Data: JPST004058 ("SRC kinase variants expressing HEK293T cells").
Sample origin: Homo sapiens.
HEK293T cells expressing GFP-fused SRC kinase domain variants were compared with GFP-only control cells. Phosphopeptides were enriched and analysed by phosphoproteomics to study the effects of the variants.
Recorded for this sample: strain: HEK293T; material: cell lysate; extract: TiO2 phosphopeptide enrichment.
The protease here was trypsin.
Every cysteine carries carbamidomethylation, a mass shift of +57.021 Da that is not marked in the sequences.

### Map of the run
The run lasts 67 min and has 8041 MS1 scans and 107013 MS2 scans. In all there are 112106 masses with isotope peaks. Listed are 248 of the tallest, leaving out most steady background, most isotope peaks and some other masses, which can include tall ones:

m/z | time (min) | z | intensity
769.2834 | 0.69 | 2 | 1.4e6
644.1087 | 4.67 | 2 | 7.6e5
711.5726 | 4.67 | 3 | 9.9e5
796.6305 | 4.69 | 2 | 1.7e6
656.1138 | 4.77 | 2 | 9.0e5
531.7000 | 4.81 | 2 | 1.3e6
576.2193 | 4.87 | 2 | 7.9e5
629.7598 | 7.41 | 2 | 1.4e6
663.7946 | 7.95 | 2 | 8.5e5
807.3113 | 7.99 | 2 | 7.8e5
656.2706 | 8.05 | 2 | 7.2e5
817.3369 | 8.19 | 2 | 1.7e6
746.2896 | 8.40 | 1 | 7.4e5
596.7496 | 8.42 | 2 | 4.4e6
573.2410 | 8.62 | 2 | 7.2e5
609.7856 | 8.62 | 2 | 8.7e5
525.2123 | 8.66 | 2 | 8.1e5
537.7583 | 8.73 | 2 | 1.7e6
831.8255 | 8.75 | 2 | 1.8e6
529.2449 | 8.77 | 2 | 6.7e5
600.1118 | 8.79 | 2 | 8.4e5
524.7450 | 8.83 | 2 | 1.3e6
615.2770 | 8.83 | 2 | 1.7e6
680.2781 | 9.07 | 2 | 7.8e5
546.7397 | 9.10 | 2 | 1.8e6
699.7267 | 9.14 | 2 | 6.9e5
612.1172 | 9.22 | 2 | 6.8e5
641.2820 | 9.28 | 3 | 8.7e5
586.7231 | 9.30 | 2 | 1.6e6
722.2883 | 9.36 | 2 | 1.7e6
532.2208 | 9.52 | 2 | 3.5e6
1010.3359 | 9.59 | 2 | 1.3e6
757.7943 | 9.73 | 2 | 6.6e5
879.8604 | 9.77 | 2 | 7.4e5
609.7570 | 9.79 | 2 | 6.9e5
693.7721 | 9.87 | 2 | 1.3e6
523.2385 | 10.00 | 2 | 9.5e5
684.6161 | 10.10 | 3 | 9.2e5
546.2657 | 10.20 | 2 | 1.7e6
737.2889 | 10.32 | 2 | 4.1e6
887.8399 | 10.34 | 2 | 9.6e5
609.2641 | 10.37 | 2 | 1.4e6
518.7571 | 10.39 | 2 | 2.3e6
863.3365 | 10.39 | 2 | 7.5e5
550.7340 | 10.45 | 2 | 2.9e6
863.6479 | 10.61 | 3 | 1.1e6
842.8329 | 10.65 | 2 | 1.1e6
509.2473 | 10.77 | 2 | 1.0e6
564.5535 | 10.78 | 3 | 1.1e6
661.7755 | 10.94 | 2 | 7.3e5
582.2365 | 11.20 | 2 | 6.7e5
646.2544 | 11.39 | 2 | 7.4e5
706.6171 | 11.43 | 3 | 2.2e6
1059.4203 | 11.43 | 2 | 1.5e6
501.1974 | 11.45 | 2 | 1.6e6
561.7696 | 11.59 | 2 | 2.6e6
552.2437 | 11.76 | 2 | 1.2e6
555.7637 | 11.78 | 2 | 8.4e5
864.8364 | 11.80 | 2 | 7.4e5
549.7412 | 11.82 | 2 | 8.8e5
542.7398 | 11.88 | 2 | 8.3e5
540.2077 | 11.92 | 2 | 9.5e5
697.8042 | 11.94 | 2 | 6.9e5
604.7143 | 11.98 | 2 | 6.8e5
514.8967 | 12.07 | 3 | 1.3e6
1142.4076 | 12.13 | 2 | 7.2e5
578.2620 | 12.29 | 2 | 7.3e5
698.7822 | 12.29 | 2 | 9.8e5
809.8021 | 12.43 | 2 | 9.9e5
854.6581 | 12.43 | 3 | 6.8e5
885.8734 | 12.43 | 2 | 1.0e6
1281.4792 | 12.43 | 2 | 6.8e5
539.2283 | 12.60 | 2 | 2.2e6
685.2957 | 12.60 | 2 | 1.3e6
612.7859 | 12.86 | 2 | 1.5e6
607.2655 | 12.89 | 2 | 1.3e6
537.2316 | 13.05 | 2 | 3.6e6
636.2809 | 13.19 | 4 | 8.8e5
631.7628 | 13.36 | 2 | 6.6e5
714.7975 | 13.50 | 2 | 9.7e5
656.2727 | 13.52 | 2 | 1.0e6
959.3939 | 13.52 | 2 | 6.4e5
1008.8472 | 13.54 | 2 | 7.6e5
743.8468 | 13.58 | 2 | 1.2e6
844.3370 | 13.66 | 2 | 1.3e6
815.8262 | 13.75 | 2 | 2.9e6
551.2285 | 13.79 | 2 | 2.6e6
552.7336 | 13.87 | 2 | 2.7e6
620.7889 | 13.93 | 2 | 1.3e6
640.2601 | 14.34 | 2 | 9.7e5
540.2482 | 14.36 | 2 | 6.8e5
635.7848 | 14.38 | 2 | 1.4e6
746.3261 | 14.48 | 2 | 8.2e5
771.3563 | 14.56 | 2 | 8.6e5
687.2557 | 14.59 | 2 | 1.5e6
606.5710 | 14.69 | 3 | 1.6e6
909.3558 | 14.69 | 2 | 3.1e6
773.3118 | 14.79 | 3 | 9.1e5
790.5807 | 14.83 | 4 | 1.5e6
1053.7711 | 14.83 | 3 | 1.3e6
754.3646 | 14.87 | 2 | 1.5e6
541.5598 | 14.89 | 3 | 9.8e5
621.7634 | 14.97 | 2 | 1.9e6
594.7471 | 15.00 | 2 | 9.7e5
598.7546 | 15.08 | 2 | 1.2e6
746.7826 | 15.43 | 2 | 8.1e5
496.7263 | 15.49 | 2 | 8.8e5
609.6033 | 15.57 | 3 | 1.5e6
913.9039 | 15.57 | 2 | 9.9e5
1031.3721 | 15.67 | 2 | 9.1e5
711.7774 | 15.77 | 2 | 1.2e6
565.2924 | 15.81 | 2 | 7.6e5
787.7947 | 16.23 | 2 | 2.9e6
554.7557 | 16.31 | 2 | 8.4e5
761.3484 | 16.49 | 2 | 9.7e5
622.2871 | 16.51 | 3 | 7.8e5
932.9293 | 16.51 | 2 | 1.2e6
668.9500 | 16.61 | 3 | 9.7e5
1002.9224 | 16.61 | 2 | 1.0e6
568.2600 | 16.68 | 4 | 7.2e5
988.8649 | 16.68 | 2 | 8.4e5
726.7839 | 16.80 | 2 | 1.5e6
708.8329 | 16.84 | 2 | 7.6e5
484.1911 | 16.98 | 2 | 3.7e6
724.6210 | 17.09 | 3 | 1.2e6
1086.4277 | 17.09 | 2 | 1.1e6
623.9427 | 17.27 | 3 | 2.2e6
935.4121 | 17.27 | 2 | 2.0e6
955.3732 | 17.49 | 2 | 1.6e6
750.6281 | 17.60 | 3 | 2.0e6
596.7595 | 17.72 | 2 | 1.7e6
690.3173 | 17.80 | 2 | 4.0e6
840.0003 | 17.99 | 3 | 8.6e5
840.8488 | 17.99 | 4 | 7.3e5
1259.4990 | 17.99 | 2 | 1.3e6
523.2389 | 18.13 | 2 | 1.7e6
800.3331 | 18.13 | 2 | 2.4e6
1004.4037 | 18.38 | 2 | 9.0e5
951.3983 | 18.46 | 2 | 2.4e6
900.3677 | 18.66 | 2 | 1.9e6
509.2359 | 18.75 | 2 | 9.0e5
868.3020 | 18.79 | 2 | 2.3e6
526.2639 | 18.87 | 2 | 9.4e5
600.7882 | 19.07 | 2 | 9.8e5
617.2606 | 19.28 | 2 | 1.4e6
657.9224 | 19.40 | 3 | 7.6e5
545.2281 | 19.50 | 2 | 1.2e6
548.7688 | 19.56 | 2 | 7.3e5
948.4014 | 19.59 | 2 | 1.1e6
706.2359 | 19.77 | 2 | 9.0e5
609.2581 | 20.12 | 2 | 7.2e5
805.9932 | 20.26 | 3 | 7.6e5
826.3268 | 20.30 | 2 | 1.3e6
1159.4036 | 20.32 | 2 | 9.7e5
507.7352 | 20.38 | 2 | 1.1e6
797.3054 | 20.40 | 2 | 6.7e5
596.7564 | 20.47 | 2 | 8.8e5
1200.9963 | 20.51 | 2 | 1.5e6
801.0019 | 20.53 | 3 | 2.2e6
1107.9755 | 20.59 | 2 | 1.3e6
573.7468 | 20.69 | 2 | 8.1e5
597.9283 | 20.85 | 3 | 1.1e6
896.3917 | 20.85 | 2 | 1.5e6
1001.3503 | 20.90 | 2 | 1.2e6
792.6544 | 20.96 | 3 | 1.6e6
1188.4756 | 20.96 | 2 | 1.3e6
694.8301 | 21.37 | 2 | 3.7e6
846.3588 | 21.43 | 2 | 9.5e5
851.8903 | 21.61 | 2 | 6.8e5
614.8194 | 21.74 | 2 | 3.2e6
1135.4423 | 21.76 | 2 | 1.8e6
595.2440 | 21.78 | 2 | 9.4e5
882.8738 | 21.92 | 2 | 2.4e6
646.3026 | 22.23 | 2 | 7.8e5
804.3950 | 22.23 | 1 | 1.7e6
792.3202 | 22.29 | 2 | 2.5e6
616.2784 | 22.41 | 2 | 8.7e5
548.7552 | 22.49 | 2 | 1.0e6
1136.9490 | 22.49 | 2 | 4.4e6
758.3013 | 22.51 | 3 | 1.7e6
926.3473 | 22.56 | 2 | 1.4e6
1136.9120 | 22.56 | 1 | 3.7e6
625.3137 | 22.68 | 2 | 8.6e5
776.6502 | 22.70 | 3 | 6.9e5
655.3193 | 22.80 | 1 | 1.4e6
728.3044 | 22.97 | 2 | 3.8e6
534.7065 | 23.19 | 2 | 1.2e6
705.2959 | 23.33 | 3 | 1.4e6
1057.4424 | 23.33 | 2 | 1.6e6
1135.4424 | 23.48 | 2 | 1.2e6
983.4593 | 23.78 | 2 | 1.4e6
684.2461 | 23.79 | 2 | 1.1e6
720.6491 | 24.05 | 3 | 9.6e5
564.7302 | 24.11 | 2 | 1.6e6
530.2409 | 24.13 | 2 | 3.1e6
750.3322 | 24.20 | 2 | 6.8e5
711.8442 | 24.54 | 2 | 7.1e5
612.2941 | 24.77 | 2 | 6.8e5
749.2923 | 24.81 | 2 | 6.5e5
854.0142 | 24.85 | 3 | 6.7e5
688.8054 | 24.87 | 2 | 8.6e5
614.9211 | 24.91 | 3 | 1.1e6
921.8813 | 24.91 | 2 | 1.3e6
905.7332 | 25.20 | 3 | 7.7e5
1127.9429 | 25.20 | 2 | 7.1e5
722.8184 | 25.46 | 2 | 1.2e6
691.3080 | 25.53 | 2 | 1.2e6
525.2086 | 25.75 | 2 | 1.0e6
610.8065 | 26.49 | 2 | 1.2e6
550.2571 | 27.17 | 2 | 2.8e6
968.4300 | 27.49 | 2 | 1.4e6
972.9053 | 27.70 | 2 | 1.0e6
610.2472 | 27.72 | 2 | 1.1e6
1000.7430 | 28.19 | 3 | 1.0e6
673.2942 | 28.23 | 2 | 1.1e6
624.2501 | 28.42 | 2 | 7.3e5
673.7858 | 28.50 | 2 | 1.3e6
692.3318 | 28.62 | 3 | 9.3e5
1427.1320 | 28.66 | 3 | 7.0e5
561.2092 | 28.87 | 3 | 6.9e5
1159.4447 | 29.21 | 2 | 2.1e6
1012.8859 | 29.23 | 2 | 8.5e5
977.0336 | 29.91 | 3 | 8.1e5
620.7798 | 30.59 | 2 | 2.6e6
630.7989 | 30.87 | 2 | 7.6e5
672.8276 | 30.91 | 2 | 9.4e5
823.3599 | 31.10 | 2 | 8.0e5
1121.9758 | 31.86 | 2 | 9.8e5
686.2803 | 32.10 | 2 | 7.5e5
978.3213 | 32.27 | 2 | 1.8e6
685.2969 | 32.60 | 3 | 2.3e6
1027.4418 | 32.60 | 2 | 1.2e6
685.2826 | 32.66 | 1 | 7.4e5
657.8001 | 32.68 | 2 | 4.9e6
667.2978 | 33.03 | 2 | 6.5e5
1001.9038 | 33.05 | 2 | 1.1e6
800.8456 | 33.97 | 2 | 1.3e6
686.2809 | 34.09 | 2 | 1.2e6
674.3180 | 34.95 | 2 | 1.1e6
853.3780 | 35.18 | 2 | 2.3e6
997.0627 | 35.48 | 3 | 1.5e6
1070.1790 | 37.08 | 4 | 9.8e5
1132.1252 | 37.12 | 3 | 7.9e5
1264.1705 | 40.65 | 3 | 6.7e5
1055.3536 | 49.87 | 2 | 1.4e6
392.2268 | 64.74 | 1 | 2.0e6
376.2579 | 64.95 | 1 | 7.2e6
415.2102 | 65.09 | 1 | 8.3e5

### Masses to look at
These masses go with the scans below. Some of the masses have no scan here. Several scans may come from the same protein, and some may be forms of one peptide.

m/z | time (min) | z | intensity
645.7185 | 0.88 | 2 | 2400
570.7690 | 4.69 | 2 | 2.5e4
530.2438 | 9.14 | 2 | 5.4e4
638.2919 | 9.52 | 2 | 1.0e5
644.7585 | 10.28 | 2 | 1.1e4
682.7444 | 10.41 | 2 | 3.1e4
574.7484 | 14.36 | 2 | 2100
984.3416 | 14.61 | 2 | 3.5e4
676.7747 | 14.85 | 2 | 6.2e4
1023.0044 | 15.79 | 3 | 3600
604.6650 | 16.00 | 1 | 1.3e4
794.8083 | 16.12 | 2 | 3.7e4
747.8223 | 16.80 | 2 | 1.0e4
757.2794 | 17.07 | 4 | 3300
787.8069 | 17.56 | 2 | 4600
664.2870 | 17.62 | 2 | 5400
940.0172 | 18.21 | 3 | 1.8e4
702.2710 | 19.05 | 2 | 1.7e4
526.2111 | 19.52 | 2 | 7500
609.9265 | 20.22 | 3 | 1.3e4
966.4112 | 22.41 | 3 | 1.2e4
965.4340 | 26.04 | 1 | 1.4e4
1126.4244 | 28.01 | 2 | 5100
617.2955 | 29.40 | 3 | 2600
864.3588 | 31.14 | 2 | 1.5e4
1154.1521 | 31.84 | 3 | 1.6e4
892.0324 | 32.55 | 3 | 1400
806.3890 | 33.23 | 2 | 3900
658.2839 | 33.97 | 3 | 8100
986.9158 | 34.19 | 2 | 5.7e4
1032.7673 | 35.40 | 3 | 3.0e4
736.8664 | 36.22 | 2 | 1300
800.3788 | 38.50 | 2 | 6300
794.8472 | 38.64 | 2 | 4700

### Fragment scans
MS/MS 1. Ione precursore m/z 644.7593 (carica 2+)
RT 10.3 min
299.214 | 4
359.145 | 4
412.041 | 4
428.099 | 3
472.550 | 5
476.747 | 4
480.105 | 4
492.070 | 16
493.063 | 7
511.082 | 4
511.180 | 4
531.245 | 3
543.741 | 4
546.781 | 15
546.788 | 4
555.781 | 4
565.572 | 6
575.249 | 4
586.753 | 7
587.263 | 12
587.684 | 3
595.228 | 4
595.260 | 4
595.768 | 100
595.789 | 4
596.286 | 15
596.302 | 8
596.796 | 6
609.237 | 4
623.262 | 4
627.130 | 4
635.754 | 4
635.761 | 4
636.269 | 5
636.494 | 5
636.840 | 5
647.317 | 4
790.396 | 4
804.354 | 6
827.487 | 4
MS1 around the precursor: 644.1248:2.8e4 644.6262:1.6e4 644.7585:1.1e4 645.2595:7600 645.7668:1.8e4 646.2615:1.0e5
Candidate: APVS(+79.97)GSRS(+79.97)PDR - tentative or APVSGS(+79.97)RS(+79.97)PDR - tentative or APVS(+79.97)GS(+79.97)RSPDR - doubtful
Protein: NF-kappa-B-activating protein (NKAP, Q8N5F7)
Marked peaks under the best match:
595.77  precursor-H3PO4++
804.35  b8-H3PO4+
511.18  y8++
635.75  precursor-H2O++
609.24  y10++

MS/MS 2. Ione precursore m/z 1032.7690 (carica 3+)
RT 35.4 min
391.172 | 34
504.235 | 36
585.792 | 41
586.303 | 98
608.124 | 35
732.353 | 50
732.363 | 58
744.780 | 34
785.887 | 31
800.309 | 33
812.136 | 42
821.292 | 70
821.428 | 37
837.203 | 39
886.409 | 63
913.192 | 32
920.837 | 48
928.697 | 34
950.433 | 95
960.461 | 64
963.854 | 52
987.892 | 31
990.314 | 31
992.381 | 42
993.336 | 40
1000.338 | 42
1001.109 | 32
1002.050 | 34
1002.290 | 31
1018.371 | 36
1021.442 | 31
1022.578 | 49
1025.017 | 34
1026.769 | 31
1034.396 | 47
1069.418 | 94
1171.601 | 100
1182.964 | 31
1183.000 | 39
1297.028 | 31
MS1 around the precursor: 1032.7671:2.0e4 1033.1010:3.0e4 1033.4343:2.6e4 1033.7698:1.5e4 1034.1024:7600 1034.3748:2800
Candidate: unassigned

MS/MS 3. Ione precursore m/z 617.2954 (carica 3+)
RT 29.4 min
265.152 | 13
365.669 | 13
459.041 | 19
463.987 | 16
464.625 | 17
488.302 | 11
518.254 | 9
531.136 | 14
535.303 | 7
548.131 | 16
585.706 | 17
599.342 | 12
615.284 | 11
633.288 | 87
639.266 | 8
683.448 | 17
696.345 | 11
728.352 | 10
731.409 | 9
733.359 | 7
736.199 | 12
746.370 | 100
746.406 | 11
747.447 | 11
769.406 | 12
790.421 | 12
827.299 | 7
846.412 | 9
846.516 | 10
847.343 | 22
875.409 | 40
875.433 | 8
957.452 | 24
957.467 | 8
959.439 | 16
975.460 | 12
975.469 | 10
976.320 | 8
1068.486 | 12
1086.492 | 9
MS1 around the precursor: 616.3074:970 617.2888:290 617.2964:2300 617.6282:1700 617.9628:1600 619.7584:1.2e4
Candidate: KPEYDLEEDDQEVLK - fairly confident
Protein: Origin recognition complex subunit 2 (ORC2, Q13416)
Marked peaks:
746.37  b6+
633.29  b5+
875.41  b7+
957.45  y8-H2O+
599.34  y5-NH3+
975.46  y8+
488.30  y4+
615.28  b5-H2O+
728.35  b6-H2O+
846.41  y7+
1086.49  y9-H2O+
518.25  b4+

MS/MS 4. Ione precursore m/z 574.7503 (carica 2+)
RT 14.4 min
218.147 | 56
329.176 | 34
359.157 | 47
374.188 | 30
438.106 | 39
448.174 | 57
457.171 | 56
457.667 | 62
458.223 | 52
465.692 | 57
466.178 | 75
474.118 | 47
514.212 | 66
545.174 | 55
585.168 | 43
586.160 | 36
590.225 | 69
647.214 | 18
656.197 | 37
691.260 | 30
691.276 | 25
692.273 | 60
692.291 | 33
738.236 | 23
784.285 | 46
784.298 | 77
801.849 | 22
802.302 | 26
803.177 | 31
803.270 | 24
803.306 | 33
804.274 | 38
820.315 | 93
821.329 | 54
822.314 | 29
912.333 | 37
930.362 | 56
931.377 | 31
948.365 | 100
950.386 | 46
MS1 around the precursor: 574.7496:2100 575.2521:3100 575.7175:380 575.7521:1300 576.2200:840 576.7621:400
Candidate: SLQETY(+79.97)EAK - confident
Protein: Septin-11 (SEPTIN11, Q9NVA2) (or a close relative)
Marked peaks:
948.37  y7+
820.32  y6+
466.18  y7-NH3++
590.23  y4+
465.69  y7-H2O++
218.15  y2+
930.36  y7-H2O+
458.22  b4+
359.16  int. QET
784.29  b6-H2O+
329.18  b3+
802.30  b6+
691.28  y5+

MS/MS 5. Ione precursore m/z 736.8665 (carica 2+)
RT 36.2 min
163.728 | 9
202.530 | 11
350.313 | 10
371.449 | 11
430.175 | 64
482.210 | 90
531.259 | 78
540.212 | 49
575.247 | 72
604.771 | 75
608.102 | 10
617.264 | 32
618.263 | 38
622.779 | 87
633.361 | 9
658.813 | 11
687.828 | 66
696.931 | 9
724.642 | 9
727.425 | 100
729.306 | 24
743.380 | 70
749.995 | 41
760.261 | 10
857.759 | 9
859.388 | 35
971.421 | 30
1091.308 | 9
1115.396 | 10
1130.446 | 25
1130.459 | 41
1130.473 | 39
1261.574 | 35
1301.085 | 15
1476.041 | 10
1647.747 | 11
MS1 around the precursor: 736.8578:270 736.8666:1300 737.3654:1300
Candidate: VILCQLEVY(+79.97)QK - fairly confident
Protein: BRCA1-A complex subunit RAP80 (UIMC1, Q96RL1)
Marked peaks:
727.43  b6+
1130.46  y8-NH3+
859.39  y6+
617.26  y4+

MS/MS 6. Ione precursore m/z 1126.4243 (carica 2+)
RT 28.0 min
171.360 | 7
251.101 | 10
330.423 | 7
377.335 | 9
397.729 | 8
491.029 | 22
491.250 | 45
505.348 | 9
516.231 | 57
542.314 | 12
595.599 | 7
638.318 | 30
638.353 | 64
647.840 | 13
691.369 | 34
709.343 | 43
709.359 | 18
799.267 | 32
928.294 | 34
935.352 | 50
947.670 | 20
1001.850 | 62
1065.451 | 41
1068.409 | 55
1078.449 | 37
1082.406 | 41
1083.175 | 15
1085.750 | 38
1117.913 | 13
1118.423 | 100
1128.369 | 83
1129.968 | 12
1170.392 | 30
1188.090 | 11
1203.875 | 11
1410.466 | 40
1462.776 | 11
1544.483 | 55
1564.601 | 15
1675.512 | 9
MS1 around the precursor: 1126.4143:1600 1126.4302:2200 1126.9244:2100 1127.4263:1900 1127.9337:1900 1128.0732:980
Candidate: ALTDDS(+79.97)DENEEEDAFTDQK - fairly confident or ALT(+79.97)DDSDENEEEDAFTDQK - doubtful
Protein: InaD-like protein (PATJ, Q8NI35)
Marked peaks under the best match:
516.23  b5+
491.25  y4+
1065.45  y9-NH3+
1082.41  y18-NH3++
1410.47  b12-H2O+
1170.39  b10+
638.32  y5+
709.36  y6+
1117.91  precursor-NH3++

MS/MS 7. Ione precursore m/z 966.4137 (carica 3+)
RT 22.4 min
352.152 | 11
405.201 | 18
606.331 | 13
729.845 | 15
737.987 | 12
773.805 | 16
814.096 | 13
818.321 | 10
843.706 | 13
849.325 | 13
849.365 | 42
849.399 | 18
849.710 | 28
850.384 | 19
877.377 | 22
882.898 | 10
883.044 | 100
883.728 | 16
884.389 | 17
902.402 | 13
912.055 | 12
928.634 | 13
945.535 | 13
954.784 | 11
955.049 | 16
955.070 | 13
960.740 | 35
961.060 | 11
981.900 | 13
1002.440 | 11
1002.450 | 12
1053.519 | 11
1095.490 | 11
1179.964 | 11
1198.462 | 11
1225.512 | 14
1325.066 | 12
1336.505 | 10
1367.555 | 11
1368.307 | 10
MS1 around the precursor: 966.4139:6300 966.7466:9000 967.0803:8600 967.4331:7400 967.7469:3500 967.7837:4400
Candidate: YSTPTY(+79.97)TGGQSESHVQSASEDTVTER - tentative or YSTPT(+79.97)YTGGQSESHVQSASEDTVTER - doubtful
Protein: tRNA (guanine(27)-N(2))-dimethyltransferase (TRMT1L, Q7Z2T5), if the peptide is right
Marked peaks under the best match:
883.04  y24+++
849.37  y23+++
960.74  precursor-NH3+++
405.20  y3+
849.40  y7+
729.85  y13++
1002.45  y19++
912.06  y25+++
1367.56  y25++
352.15  b3+

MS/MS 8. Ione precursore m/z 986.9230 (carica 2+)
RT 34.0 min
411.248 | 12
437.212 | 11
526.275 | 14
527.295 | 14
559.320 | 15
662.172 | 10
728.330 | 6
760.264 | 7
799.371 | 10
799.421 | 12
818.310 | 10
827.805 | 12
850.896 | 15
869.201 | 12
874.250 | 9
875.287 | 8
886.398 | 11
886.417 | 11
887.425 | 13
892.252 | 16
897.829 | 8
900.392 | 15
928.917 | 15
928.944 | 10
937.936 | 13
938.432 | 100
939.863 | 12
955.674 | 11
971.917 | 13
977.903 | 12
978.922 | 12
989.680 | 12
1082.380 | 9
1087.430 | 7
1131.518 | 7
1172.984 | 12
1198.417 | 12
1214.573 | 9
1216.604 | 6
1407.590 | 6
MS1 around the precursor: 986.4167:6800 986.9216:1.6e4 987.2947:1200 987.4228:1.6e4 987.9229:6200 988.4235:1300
Candidate: SSSMS(+79.97)SIDLVSASDDVHR - doubtful or SSS(+79.97)MSSIDLVSASDDVHR - doubtful or SSSMSS(+79.97)IDLVSASDDVHR - doubtful or S(+79.97)SSMSSIDLVSASDDVHR - doubtful
Protein: Ceramide transfer protein (CERT1, Q9Y5P4)
Marked peaks under the best match:
850.90  y16-H3PO4++
526.28  y4+
937.94  precursor-H3PO4++
977.90  precursor-H2O++
411.25  y3+
886.40  y8+
799.37  y7+
875.29  b8+
760.26  b7+
1087.43  b10+
728.33  y6+

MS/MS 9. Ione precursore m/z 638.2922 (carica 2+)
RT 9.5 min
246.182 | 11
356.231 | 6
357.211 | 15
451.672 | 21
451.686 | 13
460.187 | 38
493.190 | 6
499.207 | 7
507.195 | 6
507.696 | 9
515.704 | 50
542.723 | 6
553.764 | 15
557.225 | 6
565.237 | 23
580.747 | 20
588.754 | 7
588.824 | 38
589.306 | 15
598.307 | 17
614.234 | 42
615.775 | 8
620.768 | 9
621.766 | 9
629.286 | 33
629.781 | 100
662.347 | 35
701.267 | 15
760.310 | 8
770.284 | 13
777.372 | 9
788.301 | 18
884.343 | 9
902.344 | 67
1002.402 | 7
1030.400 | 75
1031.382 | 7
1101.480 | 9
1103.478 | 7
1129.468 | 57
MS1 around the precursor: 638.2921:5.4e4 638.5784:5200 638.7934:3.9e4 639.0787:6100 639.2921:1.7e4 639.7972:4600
Candidate: VRY(+79.97)DSSNQVK - confident
Protein: Methyl-CpG-binding domain protein 3 (MBD3, O95983)
Marked peaks:
629.78  precursor-NH3++
1030.40  b8+
902.34  b7+
1129.47  b9+
515.70  b8++
614.23  b4+
662.35  y6+
629.29  precursor-H2O++
565.24  b9++
451.67  b7++
788.30  b6+
357.21  y3-NH3+
589.31  precursor-H3PO4++
701.27  b5+
770.28  b6-H2O+
246.18  y2+
777.37  y7+
1101.48  a9+
588.75  y9++
499.21  b3+
1002.40  y8-H2O+
507.20  b8-NH3++
356.23  y3-H2O+

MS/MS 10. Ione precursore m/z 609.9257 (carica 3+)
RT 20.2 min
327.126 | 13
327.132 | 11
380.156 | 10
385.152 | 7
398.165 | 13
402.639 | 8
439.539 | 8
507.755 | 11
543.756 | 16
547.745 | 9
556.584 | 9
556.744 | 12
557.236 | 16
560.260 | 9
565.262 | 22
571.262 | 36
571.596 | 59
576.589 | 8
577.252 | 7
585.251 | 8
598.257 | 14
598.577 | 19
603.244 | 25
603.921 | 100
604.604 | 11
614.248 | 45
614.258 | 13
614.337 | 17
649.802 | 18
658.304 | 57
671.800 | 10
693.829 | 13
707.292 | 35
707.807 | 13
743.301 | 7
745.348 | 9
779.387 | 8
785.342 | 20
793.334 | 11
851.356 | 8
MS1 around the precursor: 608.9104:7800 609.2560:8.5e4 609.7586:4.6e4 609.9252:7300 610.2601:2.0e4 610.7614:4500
Candidate: QNTAWDTETS(+79.97)PRGER - leaning or QNTAWDT(+79.97)ETSPRGER - doubtful or QNTAWDTET(+79.97)SPRGER - doubtful
Protein: Trinucleotide repeat-containing gene 6A protein (TNRC6A, Q8NDV7)
Marked peaks under the best match:
603.92  precursor-H2O+++
658.30  y11-H3PO4++
707.29  y11++
565.26  y10-H3PO4++
614.34  y5+
693.83  y12-H3PO4++
398.17  b4-NH3+
614.26  y10++
556.74  y9++
793.33  y13++
327.13  b3-NH3+
507.76  y9-H3PO4++
547.75  y9-H2O++

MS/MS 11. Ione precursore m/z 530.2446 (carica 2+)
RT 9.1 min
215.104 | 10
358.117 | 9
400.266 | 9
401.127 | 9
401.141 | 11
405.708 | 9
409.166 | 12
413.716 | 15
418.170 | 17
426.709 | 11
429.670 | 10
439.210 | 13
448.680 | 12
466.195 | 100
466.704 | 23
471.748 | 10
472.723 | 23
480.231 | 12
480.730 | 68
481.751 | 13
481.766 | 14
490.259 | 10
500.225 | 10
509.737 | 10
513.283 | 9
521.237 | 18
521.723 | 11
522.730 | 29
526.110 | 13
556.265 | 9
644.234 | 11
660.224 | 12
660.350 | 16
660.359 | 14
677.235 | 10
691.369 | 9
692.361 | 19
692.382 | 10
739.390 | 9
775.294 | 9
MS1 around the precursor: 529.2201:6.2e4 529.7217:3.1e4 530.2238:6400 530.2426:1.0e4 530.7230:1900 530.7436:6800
Candidate: Y(+79.97)RMERPK - fairly confident
Protein: Pre-mRNA-processing factor 6 (PRPF6, O94906)
Marked peaks:
521.24  precursor-H2O++
660.35  y5+
448.68  b6-NH3++
660.22  b4+
521.72  precursor-NH3++
400.27  y3+

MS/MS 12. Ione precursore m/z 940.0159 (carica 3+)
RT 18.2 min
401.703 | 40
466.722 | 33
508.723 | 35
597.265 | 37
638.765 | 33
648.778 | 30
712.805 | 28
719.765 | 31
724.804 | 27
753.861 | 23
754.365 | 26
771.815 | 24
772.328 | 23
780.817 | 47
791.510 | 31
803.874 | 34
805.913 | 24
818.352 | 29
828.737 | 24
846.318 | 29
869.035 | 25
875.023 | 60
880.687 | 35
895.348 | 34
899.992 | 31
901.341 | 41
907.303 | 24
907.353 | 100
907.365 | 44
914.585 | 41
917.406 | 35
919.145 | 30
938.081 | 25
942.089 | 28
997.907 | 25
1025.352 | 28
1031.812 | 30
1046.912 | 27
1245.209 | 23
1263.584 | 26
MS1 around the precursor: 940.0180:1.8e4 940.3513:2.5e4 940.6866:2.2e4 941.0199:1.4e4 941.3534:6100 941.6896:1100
Candidate: GRS(+79.97)TDEYSEADEEEEEEEGKPS(+79.97)R - doubtful or GRS(+79.97)TDEY(+79.97)SEADEEEEEEEGKPSR - doubtful or GRS(+79.97)TDEYS(+79.97)EADEEEEEEEGKPSR - doubtful or GRSTDEY(+79.97)SEADEEEEEEEGKPS(+79.97)R - doubtful
Protein: Remodeling and spacing factor 1 (RSF1, Q96T23), if the peptide is right
Marked peaks under the best match:
907.35  precursor-H3PO4+++
1046.91  y17++
997.91  y17-H3PO4++

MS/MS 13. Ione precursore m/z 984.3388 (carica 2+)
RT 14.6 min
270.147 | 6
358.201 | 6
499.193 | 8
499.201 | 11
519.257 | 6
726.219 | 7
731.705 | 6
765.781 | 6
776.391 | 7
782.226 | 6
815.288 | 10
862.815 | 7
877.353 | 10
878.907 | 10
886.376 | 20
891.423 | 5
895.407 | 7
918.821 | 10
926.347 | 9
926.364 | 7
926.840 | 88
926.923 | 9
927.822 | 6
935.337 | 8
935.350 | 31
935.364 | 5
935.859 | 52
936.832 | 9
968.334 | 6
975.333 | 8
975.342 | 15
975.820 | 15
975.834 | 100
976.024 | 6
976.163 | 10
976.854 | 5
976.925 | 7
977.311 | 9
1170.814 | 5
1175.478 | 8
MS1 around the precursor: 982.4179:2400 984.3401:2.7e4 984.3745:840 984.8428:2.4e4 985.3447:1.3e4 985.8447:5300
Candidate: QINYKEDS(+79.97)ES(+79.97)DGS(+79.97)QK - leaning
Protein: Remodeling and spacing factor 1 (RSF1, Q96T23), if the peptide is right
Marked peaks:
935.86  precursor-H3PO4++ iso1
935.35  precursor-H3PO4++
975.82  precursor-NH3++
975.33  precursor-H2O++
499.19  y4+
776.39  b6+
519.26  b4+
891.42  b7+

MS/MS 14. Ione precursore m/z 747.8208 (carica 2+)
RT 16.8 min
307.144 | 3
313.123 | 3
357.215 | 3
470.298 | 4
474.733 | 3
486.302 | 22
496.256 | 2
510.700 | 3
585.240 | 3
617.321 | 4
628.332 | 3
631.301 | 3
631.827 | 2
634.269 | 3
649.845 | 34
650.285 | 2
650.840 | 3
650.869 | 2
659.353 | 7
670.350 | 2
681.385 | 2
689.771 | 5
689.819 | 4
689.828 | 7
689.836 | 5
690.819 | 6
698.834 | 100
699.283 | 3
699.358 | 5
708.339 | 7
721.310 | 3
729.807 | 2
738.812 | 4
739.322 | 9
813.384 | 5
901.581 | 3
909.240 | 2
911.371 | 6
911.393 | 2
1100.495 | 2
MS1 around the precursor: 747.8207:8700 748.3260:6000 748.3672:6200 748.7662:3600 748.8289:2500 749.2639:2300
Candidate: RS(+79.97)ATSTSAS(+79.97)PTLR - doubtful or RSATS(+79.97)TSAS(+79.97)PTLR - doubtful
Protein: Auxilin (DNAJC6, O75061), if the peptide is right
Marked peaks under the best match:
698.83  precursor-H3PO4++
486.30  y4+
739.32  precursor-NH3++
911.37  b9-H3PO4+
738.81  precursor-H2O++
1100.50  y10+

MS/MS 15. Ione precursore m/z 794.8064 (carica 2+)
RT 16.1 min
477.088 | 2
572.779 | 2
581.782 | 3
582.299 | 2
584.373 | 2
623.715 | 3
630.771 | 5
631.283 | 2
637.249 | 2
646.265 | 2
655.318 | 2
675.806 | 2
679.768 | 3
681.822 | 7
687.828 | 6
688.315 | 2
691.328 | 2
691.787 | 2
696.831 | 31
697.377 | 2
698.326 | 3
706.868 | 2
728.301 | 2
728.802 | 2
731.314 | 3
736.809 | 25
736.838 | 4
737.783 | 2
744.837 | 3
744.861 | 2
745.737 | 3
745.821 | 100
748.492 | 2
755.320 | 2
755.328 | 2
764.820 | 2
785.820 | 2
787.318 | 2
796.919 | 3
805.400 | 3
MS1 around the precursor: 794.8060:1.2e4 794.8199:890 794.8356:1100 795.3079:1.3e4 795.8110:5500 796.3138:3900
Candidate: TESGY(+79.97)GSESS(+79.97)LRR - doubtful or TESGY(+79.97)GSES(+79.97)SLRR - doubtful or TES(+79.97)GYGSESS(+79.97)LRR - doubtful or TESGY(+79.97)GS(+79.97)ESSLRR - doubtful
Protein: Ceramide transfer protein (CERT1, Q9Y5P4), if the peptide is right
Marked peaks under the best match:
745.82  precursor-H3PO4++
630.77  y11-H3PO4++
679.77  y11++
698.33  y5+

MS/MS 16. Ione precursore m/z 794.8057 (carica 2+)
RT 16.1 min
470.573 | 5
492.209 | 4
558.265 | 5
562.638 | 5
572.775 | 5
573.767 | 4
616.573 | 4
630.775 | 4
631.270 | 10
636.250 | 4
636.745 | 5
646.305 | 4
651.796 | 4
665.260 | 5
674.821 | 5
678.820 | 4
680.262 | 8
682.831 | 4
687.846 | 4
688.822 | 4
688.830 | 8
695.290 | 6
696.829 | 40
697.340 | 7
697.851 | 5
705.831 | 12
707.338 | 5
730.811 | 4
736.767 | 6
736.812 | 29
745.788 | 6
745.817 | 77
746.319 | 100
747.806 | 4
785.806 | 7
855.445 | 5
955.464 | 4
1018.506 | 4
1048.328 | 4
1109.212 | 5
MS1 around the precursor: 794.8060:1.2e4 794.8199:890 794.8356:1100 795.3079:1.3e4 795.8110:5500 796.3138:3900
Candidate: TESGY(+79.97)GSES(+79.97)SLRR - doubtful or TESGY(+79.97)GSESS(+79.97)LRR - doubtful or TESGY(+79.97)GS(+79.97)ESSLRR - doubtful or TESGYGSES(+79.97)S(+79.97)LRR - doubtful
Protein: Ceramide transfer protein (CERT1, Q9Y5P4), if the peptide is right
Marked peaks under the best match:
746.32  precursor-H3PO4++ iso1
745.82  precursor-H3PO4++
785.81  precursor-H2O++
695.29  y12-H3PO4++
636.75  y10++ iso1
636.25  y10++
630.78  y11-H3PO4++

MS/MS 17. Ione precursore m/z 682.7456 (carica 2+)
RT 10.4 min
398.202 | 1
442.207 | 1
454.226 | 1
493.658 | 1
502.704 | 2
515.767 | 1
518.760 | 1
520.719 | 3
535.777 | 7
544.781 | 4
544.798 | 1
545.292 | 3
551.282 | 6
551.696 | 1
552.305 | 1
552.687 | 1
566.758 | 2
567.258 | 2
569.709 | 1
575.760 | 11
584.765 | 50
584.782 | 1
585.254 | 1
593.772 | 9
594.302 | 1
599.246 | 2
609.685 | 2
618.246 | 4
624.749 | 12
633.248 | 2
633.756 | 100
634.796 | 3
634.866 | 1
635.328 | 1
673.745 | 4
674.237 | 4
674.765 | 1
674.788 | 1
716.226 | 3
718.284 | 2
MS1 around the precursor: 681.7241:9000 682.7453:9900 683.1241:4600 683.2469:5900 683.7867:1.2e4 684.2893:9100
Candidate: S(+79.97)RS(+79.97)RS(+79.97)PGSYK - leaning
Protein: Corepressor interacting with RBPJ 1 (CIR1, Q86X95), if the peptide is right
Marked peaks:
633.76  precursor-H3PO4++
551.28  y5+
673.75  precursor-H2O++
674.24  precursor-NH3++
716.23  b5-H3PO4+
718.28  y6+
599.25  y9++
609.69  b9++
454.23  y4+

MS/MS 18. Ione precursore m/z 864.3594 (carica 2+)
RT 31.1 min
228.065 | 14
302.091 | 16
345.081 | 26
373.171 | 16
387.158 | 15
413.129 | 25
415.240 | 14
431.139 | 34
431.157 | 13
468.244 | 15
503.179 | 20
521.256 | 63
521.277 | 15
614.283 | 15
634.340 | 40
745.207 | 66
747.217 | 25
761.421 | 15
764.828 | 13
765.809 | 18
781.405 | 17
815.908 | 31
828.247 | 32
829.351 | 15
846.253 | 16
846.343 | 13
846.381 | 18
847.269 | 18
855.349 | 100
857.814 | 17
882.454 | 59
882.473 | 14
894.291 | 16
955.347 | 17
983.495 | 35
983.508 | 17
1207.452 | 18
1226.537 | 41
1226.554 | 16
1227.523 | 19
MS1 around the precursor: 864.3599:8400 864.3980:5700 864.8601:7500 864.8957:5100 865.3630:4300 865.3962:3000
Candidate: AEDDAY(+79.97)TTFISETGK - confident
Protein: Nucleus accumbens-associated protein 1 (NACC1, Q96RE7)
Marked peaks:
855.35  precursor-H2O++
745.21  b6+
521.26  y5+
882.45  y8+
1226.54  y10+
634.34  y6+
431.14  b4+
828.25  b7-H2O+
345.08  int. Y(+79.97)T
413.13  b4-H2O+
1207.45  b10+
781.41  y7+
983.51  y9+
846.25  b7+

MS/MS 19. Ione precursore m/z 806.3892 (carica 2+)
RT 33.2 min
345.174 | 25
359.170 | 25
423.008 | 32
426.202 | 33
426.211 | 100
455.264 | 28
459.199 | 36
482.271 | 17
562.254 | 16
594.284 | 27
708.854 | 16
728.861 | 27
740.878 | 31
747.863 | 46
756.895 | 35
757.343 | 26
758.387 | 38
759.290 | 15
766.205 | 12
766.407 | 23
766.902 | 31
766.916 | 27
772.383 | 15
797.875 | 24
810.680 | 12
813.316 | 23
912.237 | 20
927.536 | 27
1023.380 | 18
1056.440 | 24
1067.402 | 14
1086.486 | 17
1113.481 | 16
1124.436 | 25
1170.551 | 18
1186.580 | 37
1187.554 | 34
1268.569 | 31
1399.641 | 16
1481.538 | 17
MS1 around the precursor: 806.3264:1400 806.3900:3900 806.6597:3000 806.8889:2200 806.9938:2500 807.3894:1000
Candidate: GRPDPYAY(+79.97)IPLNR - tentative or GRPDPY(+79.97)AYIPLNR - doubtful
Protein: RRP12-like protein (RRP12, Q5JTH9), if the peptide is right
Marked peaks under the best match:
426.21  b4+
1186.58  y9+
797.88  precursor-NH3++
482.27  y4-NH3+
1113.48  b9+

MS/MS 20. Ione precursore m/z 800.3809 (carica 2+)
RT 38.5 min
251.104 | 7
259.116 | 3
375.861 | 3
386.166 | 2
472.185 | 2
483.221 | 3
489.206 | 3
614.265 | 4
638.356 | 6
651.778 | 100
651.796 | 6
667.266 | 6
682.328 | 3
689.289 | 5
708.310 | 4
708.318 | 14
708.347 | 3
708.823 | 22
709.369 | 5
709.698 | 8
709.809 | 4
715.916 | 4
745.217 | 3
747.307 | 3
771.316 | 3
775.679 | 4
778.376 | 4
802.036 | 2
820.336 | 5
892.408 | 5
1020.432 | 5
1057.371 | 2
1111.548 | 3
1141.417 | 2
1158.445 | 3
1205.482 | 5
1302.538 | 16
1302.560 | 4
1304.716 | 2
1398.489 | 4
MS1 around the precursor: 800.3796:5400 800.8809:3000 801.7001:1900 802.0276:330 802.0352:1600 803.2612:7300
Candidate: ALLPGEGAAMAEY(+79.97)VK - confident
Protein: NF-kappa-B-activating protein (NKAP, Q8N5F7) (or a close relative)
Marked peaks:
651.78  y12++
708.82  y13++ iso1
1302.54  y12+
708.32  y13++
638.36  b7+
689.29  y5+
820.34  y6+
1205.48  y11+
489.21  y3+
1111.55  b12+
483.22  int. PGEGAA
472.19  y3-NH3+

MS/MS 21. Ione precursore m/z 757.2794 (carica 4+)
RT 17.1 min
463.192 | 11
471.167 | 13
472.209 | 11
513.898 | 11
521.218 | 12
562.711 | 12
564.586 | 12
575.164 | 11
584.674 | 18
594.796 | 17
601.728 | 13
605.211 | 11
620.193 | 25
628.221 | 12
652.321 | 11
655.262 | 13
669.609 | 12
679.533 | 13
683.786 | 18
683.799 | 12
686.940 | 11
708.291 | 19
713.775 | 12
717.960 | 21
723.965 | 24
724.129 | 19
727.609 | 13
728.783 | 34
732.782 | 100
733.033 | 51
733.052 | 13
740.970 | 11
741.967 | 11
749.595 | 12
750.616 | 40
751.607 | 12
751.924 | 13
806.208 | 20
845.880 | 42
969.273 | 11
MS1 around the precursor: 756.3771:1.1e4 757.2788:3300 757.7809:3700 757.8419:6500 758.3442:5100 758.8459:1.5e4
Candidate: unidentified

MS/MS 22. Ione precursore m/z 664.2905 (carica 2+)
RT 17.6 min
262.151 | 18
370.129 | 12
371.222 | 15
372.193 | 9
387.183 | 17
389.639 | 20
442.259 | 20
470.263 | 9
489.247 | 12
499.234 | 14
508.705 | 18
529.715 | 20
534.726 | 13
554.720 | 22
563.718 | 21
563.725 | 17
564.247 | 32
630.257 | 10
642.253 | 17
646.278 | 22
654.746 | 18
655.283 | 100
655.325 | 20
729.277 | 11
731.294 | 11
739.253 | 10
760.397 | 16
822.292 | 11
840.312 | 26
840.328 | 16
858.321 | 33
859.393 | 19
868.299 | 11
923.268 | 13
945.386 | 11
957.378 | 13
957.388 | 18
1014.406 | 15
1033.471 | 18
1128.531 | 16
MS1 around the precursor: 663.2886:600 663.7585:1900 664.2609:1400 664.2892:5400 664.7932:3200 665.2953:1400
Candidate: EALGVESHY(+79.97)SR - fairly confident
Protein: Tetratricopeptide repeat protein 28 (TTC28, Q96AY4)
Marked peaks:
655.28  precursor-H2O++
858.32  y6+
564.25  y9++
840.31  y6-H2O+
262.15  y2+
1014.41  y8+
957.38  y7+
729.28  y5+
470.26  b5+

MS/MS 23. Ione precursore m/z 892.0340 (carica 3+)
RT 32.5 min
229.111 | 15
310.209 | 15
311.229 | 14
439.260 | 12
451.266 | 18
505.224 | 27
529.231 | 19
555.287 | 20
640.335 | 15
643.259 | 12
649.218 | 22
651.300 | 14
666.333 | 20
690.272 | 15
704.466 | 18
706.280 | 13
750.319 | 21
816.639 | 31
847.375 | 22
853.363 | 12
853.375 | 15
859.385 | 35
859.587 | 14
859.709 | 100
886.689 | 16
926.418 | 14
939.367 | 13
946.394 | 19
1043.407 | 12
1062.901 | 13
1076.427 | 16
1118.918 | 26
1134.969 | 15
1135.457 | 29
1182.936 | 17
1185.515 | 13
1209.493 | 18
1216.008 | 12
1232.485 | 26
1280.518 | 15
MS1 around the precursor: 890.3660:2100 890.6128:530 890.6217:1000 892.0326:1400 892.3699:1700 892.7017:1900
Candidate: PLVEDNEEESCY(+79.97)ILHSSSNEDK - doubtful or PLVEDNEEESCYILHS(+79.97)SSNEDK - doubtful
Protein: InaD-like protein (PATJ, Q8NI35), if the peptide is right
Marked peaks under the best match:
859.39  precursor-H3PO4+++
505.22  y4+
1232.49  y20++
946.39  b15-NH3++
451.27  int. ILHS
1182.94  y19++
1076.43  b18-H2O++
310.21  b3+
1280.52  y21-NH3++
651.30  b6-NH3+
926.42  b8+
939.37  y15++
439.26  b4+

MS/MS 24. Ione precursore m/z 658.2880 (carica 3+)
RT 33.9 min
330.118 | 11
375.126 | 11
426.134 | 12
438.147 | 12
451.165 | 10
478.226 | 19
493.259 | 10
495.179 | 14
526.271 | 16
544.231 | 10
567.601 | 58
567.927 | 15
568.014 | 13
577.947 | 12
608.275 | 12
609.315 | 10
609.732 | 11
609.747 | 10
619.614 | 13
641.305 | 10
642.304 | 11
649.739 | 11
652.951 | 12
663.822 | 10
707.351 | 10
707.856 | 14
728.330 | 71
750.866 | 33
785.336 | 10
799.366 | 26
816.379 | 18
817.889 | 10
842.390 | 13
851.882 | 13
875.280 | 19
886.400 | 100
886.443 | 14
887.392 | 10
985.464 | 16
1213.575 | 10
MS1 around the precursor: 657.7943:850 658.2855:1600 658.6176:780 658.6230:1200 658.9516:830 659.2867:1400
Candidate: S(+79.97)SSMSSIDLVSASDDVHR - tentative or SS(+79.97)SMSSIDLVSASDDVHR - doubtful or SSS(+79.97)MSSIDLVSASDDVHR - doubtful
Protein: Ceramide transfer protein (CERT1, Q9Y5P4)
Marked peaks under the best match:
886.40  y8+
728.33  y6+
750.87  y14++
799.37  y7+
875.28  b8+
816.38  y15++
985.46  y9+
526.27  y4+
707.86  y13++ iso1
375.13  b4-H3PO4+
641.31  y5+
707.35  y13++
1213.58  y11+

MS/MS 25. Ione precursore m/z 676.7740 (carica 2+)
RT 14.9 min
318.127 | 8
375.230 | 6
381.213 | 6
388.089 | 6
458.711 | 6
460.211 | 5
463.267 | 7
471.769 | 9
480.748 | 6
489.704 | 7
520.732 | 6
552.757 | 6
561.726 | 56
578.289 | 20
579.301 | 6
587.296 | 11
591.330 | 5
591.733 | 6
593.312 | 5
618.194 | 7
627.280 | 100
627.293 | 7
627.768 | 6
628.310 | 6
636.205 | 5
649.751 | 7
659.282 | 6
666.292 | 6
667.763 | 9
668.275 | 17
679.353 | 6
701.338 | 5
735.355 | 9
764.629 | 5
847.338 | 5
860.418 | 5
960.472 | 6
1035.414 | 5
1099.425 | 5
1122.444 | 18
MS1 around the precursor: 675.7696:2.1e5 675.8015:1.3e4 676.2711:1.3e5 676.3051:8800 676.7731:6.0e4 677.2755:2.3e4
Candidate: TESGY(+79.97)GSESSLR - fairly confident
Protein: Ceramide transfer protein (CERT1, Q9Y5P4)
Marked peaks:
561.73  y10++
1122.44  y10+
667.76  precursor-H2O++
735.36  y7+
318.13  b3+
489.70  y8++
375.23  y3+
388.09  int. SGY(+79.97)
1035.41  y9+

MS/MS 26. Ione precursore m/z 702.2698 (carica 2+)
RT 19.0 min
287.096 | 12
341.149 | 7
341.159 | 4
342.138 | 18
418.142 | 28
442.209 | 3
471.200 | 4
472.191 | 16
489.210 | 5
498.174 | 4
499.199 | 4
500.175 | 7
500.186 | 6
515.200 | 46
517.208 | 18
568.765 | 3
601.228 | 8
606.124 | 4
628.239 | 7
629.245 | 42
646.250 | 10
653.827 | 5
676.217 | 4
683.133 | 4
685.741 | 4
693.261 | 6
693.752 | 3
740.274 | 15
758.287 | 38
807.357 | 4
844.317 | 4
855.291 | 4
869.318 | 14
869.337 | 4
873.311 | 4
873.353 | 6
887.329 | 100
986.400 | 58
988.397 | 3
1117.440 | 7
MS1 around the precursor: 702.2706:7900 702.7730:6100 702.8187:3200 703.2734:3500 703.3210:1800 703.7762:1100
Candidate: DGNMVEENPY(+79.97)R - confident
Protein: tRNA (guanine(27)-N(2))-dimethyltransferase (TRMT1L, Q7Z2T5)
Marked peaks:
887.33  y6+
515.20  y3+
629.25  y4+
758.29  y5+
418.14  b4+
517.21  b5+
740.27  y5-H2O+
869.32  y6-H2O+
287.10  b3+
646.25  b6+
1117.44  y8+
628.24  b6-H2O+
500.19  b5-NH3+
693.26  precursor-H2O++
489.21  a5+
499.20  b5-H2O+
498.17  y3-NH3+
693.75  precursor-NH3++

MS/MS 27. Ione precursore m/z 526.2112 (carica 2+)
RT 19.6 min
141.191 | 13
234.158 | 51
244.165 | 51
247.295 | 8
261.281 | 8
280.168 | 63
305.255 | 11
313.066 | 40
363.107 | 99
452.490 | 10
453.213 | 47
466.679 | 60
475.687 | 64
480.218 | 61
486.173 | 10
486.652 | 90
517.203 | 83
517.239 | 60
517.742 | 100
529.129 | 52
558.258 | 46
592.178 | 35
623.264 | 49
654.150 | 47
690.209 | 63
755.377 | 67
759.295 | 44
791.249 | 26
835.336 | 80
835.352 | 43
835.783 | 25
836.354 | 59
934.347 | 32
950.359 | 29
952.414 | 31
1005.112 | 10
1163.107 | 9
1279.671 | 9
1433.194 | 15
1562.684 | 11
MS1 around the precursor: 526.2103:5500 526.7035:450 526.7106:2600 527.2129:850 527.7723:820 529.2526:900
Candidate: TDSY(+79.97)FNPK - fairly confident
Protein: tRNA (guanine(27)-N(2))-dimethyltransferase (TRMT1L, Q7Z2T5)
Marked peaks:
517.20  precursor-H2O++
835.34  y6+
475.69  y7++
466.68  y7-H2O++
529.13  b4-H2O+
244.17  y2+
592.18  int. SY(+79.97)FN
950.36  y7+

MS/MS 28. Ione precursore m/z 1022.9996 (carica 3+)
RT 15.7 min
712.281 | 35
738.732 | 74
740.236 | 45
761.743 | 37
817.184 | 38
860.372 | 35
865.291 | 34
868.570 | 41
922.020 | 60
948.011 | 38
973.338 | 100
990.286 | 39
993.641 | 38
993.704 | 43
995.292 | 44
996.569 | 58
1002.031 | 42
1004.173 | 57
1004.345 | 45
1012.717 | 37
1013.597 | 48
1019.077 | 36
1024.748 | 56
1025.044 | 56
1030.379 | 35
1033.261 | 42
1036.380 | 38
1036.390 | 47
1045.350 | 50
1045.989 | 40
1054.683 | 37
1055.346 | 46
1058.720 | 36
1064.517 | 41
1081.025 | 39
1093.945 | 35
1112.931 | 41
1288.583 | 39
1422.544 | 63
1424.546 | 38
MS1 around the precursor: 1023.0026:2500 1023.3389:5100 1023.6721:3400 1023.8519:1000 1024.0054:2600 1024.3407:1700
Candidate: unknown

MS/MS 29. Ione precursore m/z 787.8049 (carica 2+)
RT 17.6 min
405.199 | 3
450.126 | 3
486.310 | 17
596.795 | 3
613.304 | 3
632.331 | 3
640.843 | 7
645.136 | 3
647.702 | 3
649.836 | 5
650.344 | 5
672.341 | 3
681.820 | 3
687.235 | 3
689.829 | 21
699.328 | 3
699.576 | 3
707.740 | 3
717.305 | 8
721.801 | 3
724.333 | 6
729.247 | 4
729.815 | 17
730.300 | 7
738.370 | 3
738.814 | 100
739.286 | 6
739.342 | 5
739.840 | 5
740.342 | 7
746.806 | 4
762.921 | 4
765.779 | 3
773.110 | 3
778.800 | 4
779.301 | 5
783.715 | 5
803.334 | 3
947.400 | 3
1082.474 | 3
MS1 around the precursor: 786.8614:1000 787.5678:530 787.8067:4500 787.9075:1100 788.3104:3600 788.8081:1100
Candidate: no peptide assigned

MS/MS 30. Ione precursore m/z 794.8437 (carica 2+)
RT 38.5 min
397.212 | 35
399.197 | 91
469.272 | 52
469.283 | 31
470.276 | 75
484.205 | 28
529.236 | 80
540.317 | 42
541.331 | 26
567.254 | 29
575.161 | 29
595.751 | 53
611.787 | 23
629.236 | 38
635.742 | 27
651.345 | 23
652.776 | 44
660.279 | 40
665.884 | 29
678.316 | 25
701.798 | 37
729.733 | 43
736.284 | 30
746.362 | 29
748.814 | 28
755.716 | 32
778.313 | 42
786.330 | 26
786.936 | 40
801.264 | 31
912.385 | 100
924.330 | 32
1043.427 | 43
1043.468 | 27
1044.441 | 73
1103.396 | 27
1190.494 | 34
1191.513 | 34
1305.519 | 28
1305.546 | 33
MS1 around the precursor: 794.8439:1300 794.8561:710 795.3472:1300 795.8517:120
Candidate: NGLNFMY(+79.97)EAPPGAK - fairly confident
Protein: Corepressor interacting with RBPJ 1 (CIR1, Q86X95)
Marked peaks:
912.39  y8+
399.20  b4+
529.24  b5-NH3+
595.75  y10++
469.27  y5+
652.78  y11++
1043.43  y9+
540.32  y6+
660.28  b6-NH3+
1190.49  y10+
1103.40  b9-NH3+
786.33  precursor-NH3++
651.35  y7-H2O+

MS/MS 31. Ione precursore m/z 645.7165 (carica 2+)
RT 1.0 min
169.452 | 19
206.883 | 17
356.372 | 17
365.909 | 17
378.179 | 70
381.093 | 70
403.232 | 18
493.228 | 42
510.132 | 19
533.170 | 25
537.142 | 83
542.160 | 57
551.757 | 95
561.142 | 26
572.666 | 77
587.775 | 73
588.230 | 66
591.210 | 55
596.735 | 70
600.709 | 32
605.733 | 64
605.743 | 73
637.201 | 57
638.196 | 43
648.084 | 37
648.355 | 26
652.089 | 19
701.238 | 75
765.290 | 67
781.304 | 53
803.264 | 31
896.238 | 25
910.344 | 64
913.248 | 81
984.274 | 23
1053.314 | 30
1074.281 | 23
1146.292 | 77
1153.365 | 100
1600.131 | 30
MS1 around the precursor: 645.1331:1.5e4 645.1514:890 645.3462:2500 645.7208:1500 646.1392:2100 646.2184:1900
Candidate: HY(+79.97)ECENCAK - confident
Protein: Histone-lysine N-methyltransferase MECOM (MECOM, Q03112)
Marked peaks:
1153.37  y8+
537.14  b7++
913.25  b6+
572.67  b8++
381.09  b2+
378.18  y3+
596.74  precursor-H3PO4++
910.34  y7+
637.20  precursor-NH3++
781.30  y6+
896.24  b6-NH3+
510.13  b3+

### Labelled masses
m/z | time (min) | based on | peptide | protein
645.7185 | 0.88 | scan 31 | HY(+79.97)ECENCAK | MECOM
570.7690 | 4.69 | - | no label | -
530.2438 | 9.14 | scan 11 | Y(+79.97)RMERPK | PRPF6
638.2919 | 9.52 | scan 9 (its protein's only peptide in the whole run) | VRY(+79.97)DSSNQVK | MBD3 (rests on one peptide)
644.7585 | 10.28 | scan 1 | APVS(+79.97)GSRS(+79.97)PDR (site uncertain) | NKAP
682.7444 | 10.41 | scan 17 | S(+79.97)RS(+79.97)RS(+79.97)PGSYK (uncertain) | CIR1, if the peptide is right
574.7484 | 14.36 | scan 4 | SLQETY(+79.97)EAK | SEPTIN11 (or a close relative)
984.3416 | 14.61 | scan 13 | QINYKEDS(+79.97)ES(+79.97)DGS(+79.97)QK (uncertain) | RSF1, if the peptide is right
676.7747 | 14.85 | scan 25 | TESGY(+79.97)GSESSLR | CERT1
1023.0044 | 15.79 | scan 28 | no label | -
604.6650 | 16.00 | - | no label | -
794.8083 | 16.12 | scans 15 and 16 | TESGY(+79.97)GSES(+79.97)SLRR (only a guess) | CERT1, if the peptide is right
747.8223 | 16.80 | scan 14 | RS(+79.97)ATSTSAS(+79.97)PTLR (only a guess) | DNAJC6, if the peptide is right
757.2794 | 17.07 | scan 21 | no label | -
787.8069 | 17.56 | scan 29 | no label | -
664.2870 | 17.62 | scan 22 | EALGVESHY(+79.97)SR | TTC28
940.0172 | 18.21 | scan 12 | GRS(+79.97)TDEYSEADEEEEEEEGKPS(+79.97)R (only a guess) | RSF1, if the peptide is right
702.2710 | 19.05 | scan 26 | DGNMVEENPY(+79.97)R | TRMT1L
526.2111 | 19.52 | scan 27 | TDSY(+79.97)FNPK | TRMT1L
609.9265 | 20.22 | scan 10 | QNTAWDTETS(+79.97)PRGER (site uncertain) | TNRC6A
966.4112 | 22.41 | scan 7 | YSTPTY(+79.97)TGGQSESHVQSASEDTVTER (only a guess) | TRMT1L, if the peptide is right
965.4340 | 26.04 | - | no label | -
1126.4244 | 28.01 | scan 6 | ALTDDS(+79.97)DENEEEDAFTDQK (site uncertain) | PATJ
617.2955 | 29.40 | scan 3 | KPEYDLEEDDQEVLK | ORC2
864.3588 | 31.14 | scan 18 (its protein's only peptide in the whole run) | AEDDAY(+79.97)TTFISETGK | NACC1 (rests on one peptide)
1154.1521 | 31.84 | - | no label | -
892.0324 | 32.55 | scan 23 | PLVEDNEEESCY(+79.97)ILHSSSNEDK (only a guess) | PATJ, if the peptide is right
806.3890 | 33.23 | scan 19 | GRPDPYAY(+79.97)IPLNR (only a guess) | RRP12, if the peptide is right
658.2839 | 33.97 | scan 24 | S(+79.97)SSMSSIDLVSASDDVHR (site uncertain) | CERT1
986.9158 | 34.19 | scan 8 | SSSMS(+79.97)SIDLVSASDDVHR (site uncertain) | CERT1
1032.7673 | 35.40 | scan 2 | no label | -
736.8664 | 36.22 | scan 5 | VILCQLEVY(+79.97)QK | UIMC1
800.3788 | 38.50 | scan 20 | ALLPGEGAAMAEY(+79.97)VK | NKAP (or a close relative)
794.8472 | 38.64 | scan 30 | NGLNFMY(+79.97)EAPPGAK | CIR1

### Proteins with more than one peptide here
- Scans 1 and 20: 2 peptides of NF-kappa-B-activating protein (NKAP, Q8N5F7). These scans cover residues 2-12 and 312-326 of its 415 residues. 1 of the peptides could also come from a close relative.
- Scans 8, 24 and 25: 2 peptides of Ceramide transfer protein (CERT1, Q9Y5P4). These scans cover residues 117-128 and 375-392 of its 624 residues. Scans 15 and 16 may belong here too.
- Scans 26 and 27: 2 peptides of tRNA (guanine(27)-N(2))-dimethyltransferase (TRMT1L, Q7Z2T5). These scans cover residues 248-255 and 499-509 of its 733 residues. Scan 7 may belong here too.